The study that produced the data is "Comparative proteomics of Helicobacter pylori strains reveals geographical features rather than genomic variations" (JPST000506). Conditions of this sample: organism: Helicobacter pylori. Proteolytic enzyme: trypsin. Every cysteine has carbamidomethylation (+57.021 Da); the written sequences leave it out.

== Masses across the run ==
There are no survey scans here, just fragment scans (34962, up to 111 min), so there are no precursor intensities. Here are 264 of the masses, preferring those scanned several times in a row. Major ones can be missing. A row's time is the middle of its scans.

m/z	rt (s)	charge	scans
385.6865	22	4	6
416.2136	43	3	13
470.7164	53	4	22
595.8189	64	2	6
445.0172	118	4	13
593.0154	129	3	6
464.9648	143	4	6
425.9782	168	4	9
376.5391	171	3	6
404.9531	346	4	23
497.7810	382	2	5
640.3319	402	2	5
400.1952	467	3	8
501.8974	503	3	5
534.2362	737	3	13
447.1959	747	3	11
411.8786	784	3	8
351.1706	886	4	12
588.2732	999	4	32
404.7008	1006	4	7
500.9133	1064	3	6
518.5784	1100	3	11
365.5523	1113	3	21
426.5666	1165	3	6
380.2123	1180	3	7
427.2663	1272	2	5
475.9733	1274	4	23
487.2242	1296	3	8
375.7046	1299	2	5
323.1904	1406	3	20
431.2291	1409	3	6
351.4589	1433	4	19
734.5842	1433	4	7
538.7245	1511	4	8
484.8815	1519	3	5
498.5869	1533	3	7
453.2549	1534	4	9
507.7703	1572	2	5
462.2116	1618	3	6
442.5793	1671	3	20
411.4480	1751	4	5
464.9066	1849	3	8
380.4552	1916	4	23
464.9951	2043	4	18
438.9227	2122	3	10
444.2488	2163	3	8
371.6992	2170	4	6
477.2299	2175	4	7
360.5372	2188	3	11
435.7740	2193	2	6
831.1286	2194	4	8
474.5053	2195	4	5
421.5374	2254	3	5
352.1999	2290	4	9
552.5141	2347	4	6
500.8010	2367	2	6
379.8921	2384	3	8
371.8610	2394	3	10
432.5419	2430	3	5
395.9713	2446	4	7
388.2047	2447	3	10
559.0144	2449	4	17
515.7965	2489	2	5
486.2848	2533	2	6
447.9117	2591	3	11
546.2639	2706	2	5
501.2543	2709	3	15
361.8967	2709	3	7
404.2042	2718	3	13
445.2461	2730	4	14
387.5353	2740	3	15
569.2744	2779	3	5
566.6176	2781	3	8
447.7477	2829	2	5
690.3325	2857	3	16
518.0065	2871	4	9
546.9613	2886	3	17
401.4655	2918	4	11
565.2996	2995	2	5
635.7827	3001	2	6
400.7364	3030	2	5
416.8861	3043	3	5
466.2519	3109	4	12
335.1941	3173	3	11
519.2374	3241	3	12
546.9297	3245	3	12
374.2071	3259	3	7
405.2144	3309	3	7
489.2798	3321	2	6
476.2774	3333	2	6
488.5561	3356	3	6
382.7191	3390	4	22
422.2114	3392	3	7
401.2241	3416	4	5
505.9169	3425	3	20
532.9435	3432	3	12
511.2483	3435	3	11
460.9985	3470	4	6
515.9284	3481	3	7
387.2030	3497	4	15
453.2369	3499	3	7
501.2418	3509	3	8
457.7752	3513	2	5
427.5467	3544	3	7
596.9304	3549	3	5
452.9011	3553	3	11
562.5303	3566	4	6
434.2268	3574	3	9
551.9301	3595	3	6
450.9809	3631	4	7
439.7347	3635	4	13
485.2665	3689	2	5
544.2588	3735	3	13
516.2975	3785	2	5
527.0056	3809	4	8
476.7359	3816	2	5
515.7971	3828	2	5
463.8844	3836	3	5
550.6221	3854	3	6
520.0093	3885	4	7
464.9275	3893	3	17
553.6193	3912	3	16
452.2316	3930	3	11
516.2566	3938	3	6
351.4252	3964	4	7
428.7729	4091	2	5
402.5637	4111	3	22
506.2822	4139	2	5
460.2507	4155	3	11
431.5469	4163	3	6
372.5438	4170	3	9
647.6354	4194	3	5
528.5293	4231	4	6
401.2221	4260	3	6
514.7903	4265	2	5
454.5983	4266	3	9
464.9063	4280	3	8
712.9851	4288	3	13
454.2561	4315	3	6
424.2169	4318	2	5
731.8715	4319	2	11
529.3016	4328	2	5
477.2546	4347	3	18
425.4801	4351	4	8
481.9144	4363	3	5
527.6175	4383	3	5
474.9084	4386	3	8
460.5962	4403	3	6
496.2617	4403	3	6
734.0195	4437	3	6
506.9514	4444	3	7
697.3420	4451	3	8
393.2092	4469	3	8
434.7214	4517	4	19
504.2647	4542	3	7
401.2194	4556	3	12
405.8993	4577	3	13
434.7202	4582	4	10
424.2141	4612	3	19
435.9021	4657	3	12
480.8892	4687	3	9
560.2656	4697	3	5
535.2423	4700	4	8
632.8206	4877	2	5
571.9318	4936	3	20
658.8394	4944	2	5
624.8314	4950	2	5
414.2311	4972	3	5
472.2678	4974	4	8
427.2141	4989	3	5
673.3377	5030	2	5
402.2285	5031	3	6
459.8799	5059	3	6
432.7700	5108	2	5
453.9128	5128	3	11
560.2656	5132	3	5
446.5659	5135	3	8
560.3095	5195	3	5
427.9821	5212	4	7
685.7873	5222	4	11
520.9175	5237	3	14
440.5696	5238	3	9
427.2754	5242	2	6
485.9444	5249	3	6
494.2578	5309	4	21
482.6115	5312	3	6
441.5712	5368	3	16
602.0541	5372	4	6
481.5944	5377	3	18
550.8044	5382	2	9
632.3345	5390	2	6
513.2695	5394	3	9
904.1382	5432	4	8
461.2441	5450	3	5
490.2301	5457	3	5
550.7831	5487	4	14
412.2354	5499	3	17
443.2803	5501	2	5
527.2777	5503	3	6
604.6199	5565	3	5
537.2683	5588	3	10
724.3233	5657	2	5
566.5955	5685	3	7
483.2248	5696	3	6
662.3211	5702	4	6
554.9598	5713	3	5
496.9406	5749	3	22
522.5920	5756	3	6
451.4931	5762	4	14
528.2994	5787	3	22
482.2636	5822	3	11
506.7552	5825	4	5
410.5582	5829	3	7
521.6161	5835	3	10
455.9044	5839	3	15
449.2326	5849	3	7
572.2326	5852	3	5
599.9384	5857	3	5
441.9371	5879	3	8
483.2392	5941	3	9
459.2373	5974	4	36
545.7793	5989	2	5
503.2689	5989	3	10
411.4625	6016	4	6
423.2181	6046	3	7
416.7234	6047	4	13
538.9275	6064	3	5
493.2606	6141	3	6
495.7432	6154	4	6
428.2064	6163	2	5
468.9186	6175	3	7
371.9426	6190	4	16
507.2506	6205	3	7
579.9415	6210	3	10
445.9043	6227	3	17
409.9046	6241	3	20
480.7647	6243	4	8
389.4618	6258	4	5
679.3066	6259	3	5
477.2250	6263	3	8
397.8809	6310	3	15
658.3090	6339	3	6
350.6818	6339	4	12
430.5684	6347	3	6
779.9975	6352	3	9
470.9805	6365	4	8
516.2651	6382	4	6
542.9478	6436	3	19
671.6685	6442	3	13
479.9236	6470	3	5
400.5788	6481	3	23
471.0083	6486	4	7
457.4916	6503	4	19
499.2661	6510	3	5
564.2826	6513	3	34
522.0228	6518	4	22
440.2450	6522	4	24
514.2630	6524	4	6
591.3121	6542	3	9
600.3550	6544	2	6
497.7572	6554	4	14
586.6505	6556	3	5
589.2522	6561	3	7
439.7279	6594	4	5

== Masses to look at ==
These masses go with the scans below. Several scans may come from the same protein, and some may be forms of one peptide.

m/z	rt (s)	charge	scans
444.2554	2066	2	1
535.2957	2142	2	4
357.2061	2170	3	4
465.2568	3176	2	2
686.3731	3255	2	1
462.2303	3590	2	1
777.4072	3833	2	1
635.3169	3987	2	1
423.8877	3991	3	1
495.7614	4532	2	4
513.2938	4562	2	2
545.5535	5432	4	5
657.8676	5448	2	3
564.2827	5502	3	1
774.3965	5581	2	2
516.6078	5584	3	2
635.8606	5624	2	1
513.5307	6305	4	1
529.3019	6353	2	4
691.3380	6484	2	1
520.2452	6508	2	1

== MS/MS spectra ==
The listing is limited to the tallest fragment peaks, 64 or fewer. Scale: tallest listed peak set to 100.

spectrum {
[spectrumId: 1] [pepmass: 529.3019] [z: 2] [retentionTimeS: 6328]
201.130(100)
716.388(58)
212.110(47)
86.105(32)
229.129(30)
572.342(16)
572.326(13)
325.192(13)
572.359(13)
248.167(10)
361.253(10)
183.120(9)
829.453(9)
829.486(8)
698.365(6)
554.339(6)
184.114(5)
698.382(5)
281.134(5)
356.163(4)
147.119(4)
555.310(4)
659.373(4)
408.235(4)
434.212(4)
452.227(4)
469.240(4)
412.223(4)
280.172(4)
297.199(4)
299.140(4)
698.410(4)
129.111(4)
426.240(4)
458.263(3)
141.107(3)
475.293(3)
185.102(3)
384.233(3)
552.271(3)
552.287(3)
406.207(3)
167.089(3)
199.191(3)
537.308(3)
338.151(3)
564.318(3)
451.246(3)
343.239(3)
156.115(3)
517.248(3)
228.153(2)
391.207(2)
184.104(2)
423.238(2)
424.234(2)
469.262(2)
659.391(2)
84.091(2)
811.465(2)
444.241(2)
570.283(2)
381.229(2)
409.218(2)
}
Candidates, best first: {"DLIGSPNLTK": "secure, 99%"}
Marked peaks: 343.239 = y3-H2O | 412.223 = int. SPNL | 458.263 = y4-NH3 | 475.293 = y4 | 554.339 = y5-H2O | 555.310 = y5-NH3 | 572.342 = y5 | 659.373 = y6 | 698.382 = y7-H2O | 716.388 = y7 | 811.465 = y8-H2O | 829.486 = y8

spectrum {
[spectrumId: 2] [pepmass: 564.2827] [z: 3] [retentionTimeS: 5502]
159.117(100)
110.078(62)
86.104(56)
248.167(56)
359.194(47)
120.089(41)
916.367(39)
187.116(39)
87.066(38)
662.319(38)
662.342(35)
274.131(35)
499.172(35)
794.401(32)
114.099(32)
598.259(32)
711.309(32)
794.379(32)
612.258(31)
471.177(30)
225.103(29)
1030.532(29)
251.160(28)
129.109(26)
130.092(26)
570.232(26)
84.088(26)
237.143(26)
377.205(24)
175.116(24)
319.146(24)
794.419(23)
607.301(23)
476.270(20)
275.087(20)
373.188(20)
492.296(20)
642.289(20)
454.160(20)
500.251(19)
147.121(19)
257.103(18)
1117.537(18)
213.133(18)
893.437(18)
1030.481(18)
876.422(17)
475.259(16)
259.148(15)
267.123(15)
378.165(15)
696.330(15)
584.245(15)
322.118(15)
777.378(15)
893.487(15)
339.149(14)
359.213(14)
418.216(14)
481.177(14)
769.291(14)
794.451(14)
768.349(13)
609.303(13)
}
Candidates, best first: {"SVICNSHVGNFVETK": "probable, 90%"}
Marked peaks: 359.194 = y3-H2O | 377.205 = y3 | 476.270 = y4 | 607.301 = y11-H2O^2+ | 696.330 = y12^2+ | 777.378 = y7-NH3 | 794.401 = y7 | 893.487 = y8 | 1030.532 = y9

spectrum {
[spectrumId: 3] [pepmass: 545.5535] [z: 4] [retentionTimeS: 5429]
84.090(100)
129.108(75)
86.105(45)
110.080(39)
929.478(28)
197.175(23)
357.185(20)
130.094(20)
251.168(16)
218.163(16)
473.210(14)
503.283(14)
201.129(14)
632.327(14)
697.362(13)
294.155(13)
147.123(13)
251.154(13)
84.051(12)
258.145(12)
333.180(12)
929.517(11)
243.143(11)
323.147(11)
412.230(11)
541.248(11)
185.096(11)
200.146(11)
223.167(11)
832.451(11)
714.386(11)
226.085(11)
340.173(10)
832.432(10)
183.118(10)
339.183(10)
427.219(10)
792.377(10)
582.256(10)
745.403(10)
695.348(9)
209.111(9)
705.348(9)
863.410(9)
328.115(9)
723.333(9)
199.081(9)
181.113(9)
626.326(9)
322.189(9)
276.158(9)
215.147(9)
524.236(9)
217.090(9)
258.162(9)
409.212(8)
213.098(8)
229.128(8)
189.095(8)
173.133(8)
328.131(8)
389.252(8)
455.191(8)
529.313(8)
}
Candidates, best first: {"KIDTANAHLSAKPSIENLEK": "probable, 90%"}
Marked peaks: 243.143 = y4-H2O^2+ | 258.145 = y2-H2O | 276.158 = y2 | 503.283 = y4 | 626.326 = b6-NH3 | 632.327 = y5 | 697.362 = b7-NH3 | 714.386 = b7 | 745.403 = y6 | 832.432 = y7 | 929.478 = y8

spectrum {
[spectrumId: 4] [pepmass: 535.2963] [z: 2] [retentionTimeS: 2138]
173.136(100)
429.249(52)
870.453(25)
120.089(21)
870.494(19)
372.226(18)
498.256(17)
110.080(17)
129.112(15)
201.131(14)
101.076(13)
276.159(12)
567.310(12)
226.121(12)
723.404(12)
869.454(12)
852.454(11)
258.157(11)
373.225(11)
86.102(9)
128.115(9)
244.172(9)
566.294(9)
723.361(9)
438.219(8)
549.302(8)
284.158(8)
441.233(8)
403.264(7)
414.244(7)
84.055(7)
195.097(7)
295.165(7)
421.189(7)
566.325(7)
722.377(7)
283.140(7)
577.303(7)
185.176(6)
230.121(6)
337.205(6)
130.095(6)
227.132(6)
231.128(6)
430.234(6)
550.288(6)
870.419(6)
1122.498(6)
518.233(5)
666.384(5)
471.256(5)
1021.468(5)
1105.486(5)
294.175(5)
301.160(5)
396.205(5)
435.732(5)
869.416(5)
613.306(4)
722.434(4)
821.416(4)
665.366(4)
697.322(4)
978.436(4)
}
Candidates, best first: {"TVFGVHGPQK": "probable, 90%"}
Marked peaks: 372.226 = y3 | 429.249 = y4 | 566.294 = y5 | 665.366 = y6 | 722.377 = y7 | 869.454 = y8

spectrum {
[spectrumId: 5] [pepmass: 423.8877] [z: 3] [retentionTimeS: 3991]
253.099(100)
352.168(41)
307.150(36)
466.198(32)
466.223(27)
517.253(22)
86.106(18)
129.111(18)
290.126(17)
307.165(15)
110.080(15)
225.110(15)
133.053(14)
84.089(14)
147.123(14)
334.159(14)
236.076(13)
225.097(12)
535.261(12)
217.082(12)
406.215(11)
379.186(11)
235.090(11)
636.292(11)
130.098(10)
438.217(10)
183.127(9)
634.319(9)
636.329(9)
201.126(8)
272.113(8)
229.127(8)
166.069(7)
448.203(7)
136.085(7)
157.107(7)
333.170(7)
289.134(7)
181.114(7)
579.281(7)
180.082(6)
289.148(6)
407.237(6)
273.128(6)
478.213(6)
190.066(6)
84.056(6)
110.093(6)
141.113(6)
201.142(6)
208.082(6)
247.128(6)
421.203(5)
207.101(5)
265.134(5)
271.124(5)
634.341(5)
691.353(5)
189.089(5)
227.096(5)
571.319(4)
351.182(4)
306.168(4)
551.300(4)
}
Candidates, best first: {"DHVNLGVEVCK": "secure, 99%"}
Marked peaks: 225.097 = a2 | 253.099 = b2 | 289.134 = y2-H2O | 307.150 = y2 | 334.159 = b3-H2O | 352.168 = b3 | 406.215 = y3 | 448.203 = b4-H2O | 466.198 = b4 | 517.253 = y4-H2O | 535.261 = y4 | 551.300 = a5 | 579.281 = b5 | 634.319 = y5 | 691.353 = y6

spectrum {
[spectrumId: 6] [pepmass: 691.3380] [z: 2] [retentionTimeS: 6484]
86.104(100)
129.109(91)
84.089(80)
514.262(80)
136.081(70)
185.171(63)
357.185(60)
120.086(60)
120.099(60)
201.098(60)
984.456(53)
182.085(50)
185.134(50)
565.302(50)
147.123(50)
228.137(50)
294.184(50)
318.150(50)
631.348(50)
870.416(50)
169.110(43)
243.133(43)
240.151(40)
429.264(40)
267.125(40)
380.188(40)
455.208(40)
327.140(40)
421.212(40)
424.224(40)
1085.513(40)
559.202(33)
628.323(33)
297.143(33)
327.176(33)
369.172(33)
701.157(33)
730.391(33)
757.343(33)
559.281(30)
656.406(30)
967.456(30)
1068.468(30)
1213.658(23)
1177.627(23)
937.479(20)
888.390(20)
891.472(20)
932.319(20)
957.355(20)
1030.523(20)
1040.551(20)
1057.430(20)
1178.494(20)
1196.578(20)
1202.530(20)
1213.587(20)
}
Candidates, best first: {"APQTNIENGYFK": "probable, 90%"}
Marked peaks: 294.184 = y2 | 380.188 = b4-H2O | 514.262 = y4 | 757.343 = y6 | 870.416 = y7 | 967.456 = y8-NH3 | 984.456 = y8 | 1085.513 = y9 | 1196.578 = y10-NH3 | 1213.587 = y10

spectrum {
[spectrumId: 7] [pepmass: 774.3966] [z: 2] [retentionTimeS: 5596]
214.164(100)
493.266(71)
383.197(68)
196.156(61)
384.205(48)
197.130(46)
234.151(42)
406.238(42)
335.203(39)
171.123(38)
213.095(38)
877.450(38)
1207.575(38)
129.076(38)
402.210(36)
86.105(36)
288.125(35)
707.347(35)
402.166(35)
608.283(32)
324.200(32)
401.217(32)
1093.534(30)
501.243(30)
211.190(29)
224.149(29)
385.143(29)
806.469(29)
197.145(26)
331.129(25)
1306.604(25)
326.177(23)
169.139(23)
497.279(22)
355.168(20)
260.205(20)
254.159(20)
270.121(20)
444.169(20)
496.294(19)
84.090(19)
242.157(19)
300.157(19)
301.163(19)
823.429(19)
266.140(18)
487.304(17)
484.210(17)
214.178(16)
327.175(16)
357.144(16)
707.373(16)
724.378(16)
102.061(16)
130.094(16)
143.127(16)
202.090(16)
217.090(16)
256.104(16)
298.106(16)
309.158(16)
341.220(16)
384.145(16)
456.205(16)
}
Candidates, best first: {"QIVNSEAVVDSATSK": "secure, 99%"}
Marked peaks: 341.220 = b3 | 406.238 = y4 | 493.266 = y5 | 608.283 = y6 | 707.347 = y7 | 823.429 = b8-H2O | 877.450 = y9 | 1093.534 = y11 | 1207.575 = y12

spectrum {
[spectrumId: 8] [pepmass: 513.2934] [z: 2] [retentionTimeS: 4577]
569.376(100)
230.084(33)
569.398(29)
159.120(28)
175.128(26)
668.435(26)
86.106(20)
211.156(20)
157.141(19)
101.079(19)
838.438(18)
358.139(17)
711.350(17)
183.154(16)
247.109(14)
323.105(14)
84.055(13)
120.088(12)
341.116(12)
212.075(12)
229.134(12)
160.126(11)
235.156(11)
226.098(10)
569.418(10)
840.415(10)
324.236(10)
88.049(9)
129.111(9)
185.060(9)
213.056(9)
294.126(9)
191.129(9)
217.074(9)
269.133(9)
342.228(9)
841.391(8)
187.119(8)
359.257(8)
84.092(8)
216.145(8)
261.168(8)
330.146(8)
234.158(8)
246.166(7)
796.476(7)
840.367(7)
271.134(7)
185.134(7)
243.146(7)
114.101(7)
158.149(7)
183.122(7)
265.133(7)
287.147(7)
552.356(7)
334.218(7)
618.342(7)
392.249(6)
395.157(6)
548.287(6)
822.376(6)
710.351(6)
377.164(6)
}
Candidates, best first: {"DNQVPIIAR": "probable, 90%"}
Marked peaks: 229.134 = y2-NH3 | 330.146 = a3 | 358.139 = b3 | 552.356 = y5-NH3 | 569.376 = y5 | 668.435 = y6

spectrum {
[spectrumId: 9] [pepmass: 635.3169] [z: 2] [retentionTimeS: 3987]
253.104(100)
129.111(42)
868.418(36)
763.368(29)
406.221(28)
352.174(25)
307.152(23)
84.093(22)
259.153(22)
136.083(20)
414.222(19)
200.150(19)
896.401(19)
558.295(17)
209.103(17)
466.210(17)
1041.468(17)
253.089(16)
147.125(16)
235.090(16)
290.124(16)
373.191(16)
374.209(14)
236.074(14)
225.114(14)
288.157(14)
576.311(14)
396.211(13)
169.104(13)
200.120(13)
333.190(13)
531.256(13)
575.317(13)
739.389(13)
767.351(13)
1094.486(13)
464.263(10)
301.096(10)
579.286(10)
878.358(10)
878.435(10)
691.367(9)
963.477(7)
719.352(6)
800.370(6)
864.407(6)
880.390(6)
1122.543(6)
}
Candidates, best first: {"DHVNLGVEVCK": "probable, 90%"}
Marked peaks: 253.089 = b2 | 466.210 = b4 | 579.286 = b5 | 864.407 = b8 | 963.477 = b9

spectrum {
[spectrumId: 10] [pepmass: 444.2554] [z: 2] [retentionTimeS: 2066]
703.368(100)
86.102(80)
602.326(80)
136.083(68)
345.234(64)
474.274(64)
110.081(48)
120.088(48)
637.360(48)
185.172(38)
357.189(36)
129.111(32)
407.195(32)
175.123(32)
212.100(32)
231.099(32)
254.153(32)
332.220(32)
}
Candidates, best first: {"ALTQELGR": "probable, 90%"}
Marked peaks: 474.274 = y4 | 602.326 = y5 | 703.368 = y6

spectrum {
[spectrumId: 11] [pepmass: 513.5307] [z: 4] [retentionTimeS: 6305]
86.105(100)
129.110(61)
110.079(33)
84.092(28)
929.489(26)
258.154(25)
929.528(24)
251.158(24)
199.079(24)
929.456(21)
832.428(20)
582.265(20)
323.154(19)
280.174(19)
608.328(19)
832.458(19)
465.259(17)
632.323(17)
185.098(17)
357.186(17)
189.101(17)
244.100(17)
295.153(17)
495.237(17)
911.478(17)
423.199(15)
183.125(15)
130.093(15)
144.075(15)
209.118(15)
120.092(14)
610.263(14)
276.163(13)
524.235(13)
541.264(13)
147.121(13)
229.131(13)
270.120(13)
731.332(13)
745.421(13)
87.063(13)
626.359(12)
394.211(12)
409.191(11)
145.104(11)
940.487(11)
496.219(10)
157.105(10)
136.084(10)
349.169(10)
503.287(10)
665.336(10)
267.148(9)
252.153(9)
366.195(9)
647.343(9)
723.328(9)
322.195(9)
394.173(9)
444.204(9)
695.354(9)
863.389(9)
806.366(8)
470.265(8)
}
Against scan 3, the neutral mass is about 128.09 Da lighter. The peaks in common include that scan's y4, y5, y7 and y8.
Candidates, best first: {"IDTANAHLSAKPSIENLEK": "probable, 90%"}
Marked peaks: 465.259 = y8^2+ | 503.287 = y4 | 608.328 = y11^2+ | 632.323 = y5 | 723.328 = b7 | 745.421 = y6 | 832.428 = y7 | 911.478 = y8-H2O | 929.489 = y8

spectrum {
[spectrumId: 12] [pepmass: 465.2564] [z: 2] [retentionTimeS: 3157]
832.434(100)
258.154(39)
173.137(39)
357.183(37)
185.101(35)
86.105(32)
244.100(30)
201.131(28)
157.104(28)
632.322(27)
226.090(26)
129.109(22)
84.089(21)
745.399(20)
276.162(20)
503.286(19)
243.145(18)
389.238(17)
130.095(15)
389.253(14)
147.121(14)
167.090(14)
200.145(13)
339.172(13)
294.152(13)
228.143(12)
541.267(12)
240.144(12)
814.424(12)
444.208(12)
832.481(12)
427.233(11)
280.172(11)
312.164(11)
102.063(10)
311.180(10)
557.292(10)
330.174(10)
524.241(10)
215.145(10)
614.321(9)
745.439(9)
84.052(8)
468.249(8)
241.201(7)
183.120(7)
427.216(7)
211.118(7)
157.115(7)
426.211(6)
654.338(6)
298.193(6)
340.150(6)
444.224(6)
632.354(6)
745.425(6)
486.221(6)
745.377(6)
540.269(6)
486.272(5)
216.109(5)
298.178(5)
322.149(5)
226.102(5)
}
Compared with scan 11, this peptide measures about 1121.60 Da lighter. Recurring here: that scan's y4, y5 and y7.
Candidates, best first: {"PSIENLEK": "secure, 99%"}
Marked peaks: 298.178 = b3 | 389.238 = y3 | 427.216 = b4 | 444.208 = int. SIEN | 486.221 = int. ENLE | 503.286 = y4 | 524.241 = b5-NH3 | 541.267 = b5 | 614.321 = y5-H2O | 632.322 = y5 | 654.338 = b6 | 745.399 = y6 | 814.424 = y7-H2O | 832.434 = y7

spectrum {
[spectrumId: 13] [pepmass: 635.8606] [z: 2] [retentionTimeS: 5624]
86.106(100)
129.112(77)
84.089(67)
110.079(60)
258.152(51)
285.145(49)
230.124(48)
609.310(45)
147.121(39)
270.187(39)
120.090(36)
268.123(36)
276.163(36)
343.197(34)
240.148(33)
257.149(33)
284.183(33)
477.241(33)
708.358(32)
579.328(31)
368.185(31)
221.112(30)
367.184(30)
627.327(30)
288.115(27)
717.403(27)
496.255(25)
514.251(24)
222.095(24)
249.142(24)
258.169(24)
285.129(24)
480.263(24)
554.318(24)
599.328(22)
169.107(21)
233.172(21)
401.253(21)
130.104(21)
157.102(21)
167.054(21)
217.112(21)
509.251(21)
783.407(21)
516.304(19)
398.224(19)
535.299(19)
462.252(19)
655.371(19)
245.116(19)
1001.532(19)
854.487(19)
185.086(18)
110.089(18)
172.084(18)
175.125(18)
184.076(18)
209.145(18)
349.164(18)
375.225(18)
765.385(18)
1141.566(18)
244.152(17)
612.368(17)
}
Candidates, best first: {"GVIFHTQIVEK": "probable, 90%"}
Marked peaks: 375.225 = y3 | 554.318 = b5 | 717.403 = y6 | 783.407 = b7 | 854.487 = y7 | 1001.532 = y8

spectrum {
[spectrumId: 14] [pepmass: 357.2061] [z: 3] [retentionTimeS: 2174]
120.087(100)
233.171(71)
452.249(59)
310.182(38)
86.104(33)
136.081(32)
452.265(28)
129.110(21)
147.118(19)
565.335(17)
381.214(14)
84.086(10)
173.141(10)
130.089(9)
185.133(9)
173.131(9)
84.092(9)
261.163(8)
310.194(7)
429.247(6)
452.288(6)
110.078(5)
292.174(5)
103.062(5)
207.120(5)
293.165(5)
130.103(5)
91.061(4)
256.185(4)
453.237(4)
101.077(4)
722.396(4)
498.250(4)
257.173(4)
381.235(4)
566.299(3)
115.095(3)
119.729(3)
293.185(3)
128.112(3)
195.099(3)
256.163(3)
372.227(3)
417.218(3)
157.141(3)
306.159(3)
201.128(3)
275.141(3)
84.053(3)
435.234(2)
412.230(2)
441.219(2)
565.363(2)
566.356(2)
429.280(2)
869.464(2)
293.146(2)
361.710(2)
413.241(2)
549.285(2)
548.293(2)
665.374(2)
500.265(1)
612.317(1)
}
Same neutral mass as scan 4, in a different charge state. Shared peaks include that scan's y3, y4, y5, y6 and y8.
Candidates, best first: {"TVFGVHGPQK": "probable, 90%"}
Marked peaks: 173.131 = a2 | 275.141 = y5-NH3^2+ | 372.227 = y3 | 429.247 = y4 | 435.234 = y8^2+ | 453.237 = b9-H2O^2+ | 549.285 = y5-NH3 | 566.299 = y5 | 665.374 = y6 | 722.396 = y7 | 869.464 = y8

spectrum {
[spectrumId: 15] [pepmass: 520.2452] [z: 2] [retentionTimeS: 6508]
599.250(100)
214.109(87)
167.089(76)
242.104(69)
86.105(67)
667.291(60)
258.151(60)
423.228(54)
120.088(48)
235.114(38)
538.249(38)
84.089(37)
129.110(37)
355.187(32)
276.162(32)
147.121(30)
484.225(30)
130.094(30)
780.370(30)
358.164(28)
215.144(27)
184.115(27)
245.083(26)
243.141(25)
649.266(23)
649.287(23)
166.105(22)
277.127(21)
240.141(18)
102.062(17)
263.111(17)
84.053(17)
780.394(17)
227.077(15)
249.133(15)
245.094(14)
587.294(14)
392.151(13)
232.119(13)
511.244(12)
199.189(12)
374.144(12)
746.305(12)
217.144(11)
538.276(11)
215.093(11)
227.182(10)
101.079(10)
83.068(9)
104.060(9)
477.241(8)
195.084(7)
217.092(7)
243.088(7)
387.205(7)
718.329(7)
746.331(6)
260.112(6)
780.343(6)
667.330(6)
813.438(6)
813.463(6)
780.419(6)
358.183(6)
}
Candidates, best first: {"QMLEDFEK": "secure, 98%"}
Marked peaks: 423.228 = y3 | 484.225 = b4-H2O | 511.244 = prec-H2O^2+ | 538.249 = y4 | 599.250 = b5-H2O | 649.287 = y5-H2O | 667.291 = y5 | 746.331 = b6-H2O | 780.370 = y6

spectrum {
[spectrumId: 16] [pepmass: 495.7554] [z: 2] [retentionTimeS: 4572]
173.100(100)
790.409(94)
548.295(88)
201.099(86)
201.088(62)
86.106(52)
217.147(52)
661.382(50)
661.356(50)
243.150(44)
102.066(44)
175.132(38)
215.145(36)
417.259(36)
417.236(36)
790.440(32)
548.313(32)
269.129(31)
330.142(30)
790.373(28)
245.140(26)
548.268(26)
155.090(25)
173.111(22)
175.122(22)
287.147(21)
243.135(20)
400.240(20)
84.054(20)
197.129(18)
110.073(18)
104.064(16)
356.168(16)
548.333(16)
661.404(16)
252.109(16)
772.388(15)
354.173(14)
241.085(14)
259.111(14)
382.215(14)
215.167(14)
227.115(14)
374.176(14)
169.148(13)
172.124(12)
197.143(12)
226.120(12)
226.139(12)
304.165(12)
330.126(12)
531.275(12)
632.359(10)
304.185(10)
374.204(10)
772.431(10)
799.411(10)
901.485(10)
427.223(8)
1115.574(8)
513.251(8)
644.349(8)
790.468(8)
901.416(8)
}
Candidates, best first: {"AEEIMLER": "secure, 99%"}
Marked peaks: 175.122 = y1 | 201.088 = b2 | 304.165 = y2 | 330.126 = b3 | 356.168 = int. EIM-H2O | 374.176 = int. EIM | 417.259 = y3 | 531.275 = y4-NH3 | 548.295 = y4 | 644.349 = y5-NH3 | 661.382 = y5 | 772.388 = y6-H2O | 790.409 = y6

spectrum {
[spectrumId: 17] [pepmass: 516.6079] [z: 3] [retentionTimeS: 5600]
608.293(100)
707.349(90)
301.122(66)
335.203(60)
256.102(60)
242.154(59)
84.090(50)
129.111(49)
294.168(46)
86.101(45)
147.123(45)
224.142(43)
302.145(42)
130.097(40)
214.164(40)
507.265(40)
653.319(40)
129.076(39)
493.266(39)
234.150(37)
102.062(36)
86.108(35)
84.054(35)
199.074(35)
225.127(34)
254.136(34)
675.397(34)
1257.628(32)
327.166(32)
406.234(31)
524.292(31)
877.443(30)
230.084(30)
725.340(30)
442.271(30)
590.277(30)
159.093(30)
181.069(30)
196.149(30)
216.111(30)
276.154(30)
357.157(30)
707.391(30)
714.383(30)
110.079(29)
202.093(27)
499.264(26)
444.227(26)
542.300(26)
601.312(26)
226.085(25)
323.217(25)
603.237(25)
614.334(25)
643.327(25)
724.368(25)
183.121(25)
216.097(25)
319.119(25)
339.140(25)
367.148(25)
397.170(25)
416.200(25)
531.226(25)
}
The same neutral mass as scan 7, at another charge and at about the same time. Recurring here: that scan's y4, y5 and y6.
Candidates, best first: {"QIVNSEAVVDSATSK": "probable, 90%"}
Marked peaks: 159.093 = y3-H2O^2+ | 224.142 = b2-H2O | 225.127 = b2-NH3 | 234.150 = y2 | 242.154 = b2 | 323.217 = b3-H2O | 406.234 = y4 | 493.266 = y5 | 524.292 = b5-H2O | 542.300 = b5 | 590.277 = y6-H2O | 608.293 = y6 | 724.368 = b7-H2O | 725.340 = b7-NH3

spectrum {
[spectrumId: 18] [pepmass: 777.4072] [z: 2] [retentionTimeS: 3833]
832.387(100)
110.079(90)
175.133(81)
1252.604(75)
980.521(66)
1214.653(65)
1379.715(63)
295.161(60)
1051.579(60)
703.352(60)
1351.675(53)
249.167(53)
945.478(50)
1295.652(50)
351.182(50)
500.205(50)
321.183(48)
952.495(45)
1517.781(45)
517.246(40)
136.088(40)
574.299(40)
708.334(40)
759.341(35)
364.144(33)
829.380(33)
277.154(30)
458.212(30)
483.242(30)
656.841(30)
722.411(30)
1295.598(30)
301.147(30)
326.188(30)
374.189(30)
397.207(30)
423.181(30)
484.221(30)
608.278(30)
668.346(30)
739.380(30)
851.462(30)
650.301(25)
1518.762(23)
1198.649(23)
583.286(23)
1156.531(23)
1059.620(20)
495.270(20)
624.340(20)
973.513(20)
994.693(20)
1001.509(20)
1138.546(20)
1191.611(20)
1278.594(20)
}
Candidates, best first: {"IQPNRIEEVYHR": "secure, 99%"}
Marked peaks: 458.212 = y3-NH3 | 574.299 = y4 | 656.841 = y10^2+ | 703.352 = y5 | 832.387 = y6 | 851.462 = b7 | 945.478 = y7 | 980.521 = b8 | 1295.652 = y10-NH3 | 1379.715 = b11

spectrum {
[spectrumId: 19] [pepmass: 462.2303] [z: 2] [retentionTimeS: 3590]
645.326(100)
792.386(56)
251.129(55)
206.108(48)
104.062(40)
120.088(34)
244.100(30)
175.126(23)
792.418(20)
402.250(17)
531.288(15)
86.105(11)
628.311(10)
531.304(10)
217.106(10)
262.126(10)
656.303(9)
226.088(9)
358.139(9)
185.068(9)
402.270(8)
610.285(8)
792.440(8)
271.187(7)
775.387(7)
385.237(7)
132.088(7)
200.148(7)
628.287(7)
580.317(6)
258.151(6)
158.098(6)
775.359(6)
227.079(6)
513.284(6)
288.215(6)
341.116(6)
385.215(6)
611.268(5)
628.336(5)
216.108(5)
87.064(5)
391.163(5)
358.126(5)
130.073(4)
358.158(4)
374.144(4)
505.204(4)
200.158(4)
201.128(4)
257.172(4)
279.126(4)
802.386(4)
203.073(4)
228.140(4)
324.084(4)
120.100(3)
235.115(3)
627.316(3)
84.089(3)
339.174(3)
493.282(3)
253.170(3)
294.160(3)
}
Candidates, best first: {"MFNENIR": "secure, 98%"}
Marked peaks: 385.215 = y3-NH3 | 391.163 = int. FNE | 402.250 = y3 | 505.204 = int. FNEN | 513.284 = y4-H2O | 531.288 = y4 | 627.316 = y5-H2O | 628.311 = y5-NH3 | 645.326 = y5 | 775.387 = y6-NH3 | 792.386 = y6

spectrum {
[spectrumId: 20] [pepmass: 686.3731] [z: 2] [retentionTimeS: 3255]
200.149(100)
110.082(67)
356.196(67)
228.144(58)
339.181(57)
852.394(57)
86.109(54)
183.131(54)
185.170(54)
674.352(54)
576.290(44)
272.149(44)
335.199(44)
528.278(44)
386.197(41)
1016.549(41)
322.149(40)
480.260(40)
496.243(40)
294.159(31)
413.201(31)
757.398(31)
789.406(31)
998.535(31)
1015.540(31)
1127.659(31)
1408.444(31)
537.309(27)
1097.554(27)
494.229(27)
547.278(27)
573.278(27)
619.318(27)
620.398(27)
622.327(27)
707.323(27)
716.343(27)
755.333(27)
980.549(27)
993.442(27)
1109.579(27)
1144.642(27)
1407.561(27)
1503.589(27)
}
Candidates, best first: {"NLQLQTHFDKK": "probable, 90%"}
Marked peaks: 356.196 = b3 | 537.309 = y4 | 674.352 = y5 | 757.398 = y6-H2O | 998.535 = y8-H2O | 1016.549 = y8 | 1097.554 = b9 | 1144.642 = y9

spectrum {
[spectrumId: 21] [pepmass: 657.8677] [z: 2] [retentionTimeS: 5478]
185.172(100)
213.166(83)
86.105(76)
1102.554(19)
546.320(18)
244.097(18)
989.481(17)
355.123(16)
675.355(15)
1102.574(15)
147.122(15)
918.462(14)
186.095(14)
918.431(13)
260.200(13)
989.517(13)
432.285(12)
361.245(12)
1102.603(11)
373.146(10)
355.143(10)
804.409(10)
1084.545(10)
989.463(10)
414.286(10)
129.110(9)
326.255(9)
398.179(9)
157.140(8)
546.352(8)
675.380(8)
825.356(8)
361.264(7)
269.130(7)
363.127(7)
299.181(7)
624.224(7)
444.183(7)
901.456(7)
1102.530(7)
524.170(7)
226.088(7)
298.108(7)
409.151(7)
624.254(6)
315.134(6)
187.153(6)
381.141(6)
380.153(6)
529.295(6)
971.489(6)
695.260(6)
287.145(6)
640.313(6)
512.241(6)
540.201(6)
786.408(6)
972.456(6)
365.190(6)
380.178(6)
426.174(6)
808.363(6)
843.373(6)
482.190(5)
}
Candidates, best first: {"IVLANEENATLK": "secure, 99%"}
Marked peaks: 260.200 = y2 | 361.245 = y3 | 432.285 = y4 | 529.295 = y5-NH3 | 546.320 = y5 | 675.355 = y6 | 786.408 = y7-H2O | 804.409 = y7 | 918.462 = y8 | 971.489 = y9-H2O | 972.456 = y9-NH3 | 989.481 = y9 | 1084.545 = y10-H2O | 1102.574 = y10

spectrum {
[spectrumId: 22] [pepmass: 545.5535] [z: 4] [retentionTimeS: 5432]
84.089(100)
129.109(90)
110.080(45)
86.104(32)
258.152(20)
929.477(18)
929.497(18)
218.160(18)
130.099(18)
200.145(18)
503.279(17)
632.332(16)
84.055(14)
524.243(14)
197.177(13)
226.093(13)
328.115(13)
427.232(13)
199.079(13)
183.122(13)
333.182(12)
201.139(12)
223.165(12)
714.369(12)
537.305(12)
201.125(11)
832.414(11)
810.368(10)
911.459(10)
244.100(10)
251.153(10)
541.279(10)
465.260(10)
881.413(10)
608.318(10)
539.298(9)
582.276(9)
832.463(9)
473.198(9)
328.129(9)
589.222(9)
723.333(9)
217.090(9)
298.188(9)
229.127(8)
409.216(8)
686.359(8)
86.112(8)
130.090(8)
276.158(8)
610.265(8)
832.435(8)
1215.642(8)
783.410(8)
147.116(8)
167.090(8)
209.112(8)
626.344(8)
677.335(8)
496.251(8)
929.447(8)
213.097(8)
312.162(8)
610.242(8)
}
Same precursor as scan 3 and at about the same time. Shared peaks include that scan's b7, y2, y4, y5, y7 and y8.
Candidates, best first: {"KIDTANAHLSAKPSIENLEK": "probable, 90%"}
Marked peaks: 276.158 = y2 | 465.260 = y8^2+ | 503.279 = y4 | 541.279 = prec-NH3^4+ | 608.318 = y17^3+ | 632.332 = y5 | 714.369 = b7 | 832.435 = y7 | 911.459 = y8-H2O | 929.497 = y8 | 1215.642 = y11

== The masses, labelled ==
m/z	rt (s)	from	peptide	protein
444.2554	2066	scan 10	ALTQELGR	rny
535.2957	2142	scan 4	TVFGVHGPQK	Putative L-lactate dehydrogenase subunit YkgG (A0A238GTJ9)
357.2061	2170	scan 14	TVFGVHGPQK	Putative L-lactate dehydrogenase subunit YkgG (A0A238GTJ9)
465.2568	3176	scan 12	PSIENLEK	a variant or close relative of tig
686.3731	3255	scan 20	NLQLQTHFDKK	rny
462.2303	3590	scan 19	MFNENIR	Cag pathogenicity island protein (A0ABD4B454)
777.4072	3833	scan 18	IQPNRIEEVYHR	rny
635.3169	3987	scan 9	DHVNLGVEVCK	rny
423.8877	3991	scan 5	DHVNLGVEVCK	rny
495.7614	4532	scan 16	AEEIMLER	glmU
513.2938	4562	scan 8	DNQVPIIAR	rny
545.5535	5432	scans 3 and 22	KIDTANAHLSAKPSIENLEK	a variant or close relative of tig
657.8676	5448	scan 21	IVLANEENATLK	tig
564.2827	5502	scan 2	SVICNSHVGNFVETK	glmU
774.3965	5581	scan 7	QIVNSEAVVDSATSK	Cag pathogenicity island protein (A0ABD4B454)
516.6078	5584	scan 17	QIVNSEAVVDSATSK	Cag pathogenicity island protein (A0ABD4B454)
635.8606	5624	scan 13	GVIFHTQIVEK	glmU
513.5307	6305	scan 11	IDTANAHLSAKPSIENLEK	a variant or close relative of tig
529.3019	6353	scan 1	DLIGSPNLTK	tig
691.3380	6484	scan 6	APQTNIENGYFK	glmU
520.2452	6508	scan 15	QMLEDFEK	tig

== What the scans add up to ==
- Scans 1, 3, 11, 12, 15, 21 and 22: 6 peptides of Trigger factor (tig, P56420) or of its close relatives.
- Scans 2, 6, 13 and 16: 4 peptides of Bifunctional protein GlmU (glmU, A0AAE7PNB7). These scans cover residues 67-77, 232-239, 314-328 and 417-428 of its 433 residues.
- Scans 5, 8, 9, 10, 18 and 20: 5 peptides of Ribonuclease Y (rny, O25455). These scans cover residues 79-89, 285-296, 379-397 and 487-495 of its 529 residues.
- Scans 7, 17 and 19: 2 peptides of Cag pathogenicity island protein (AM496_07585, A0ABD4B454). These scans cover residues 86-100 and 135-141 of its 252 residues.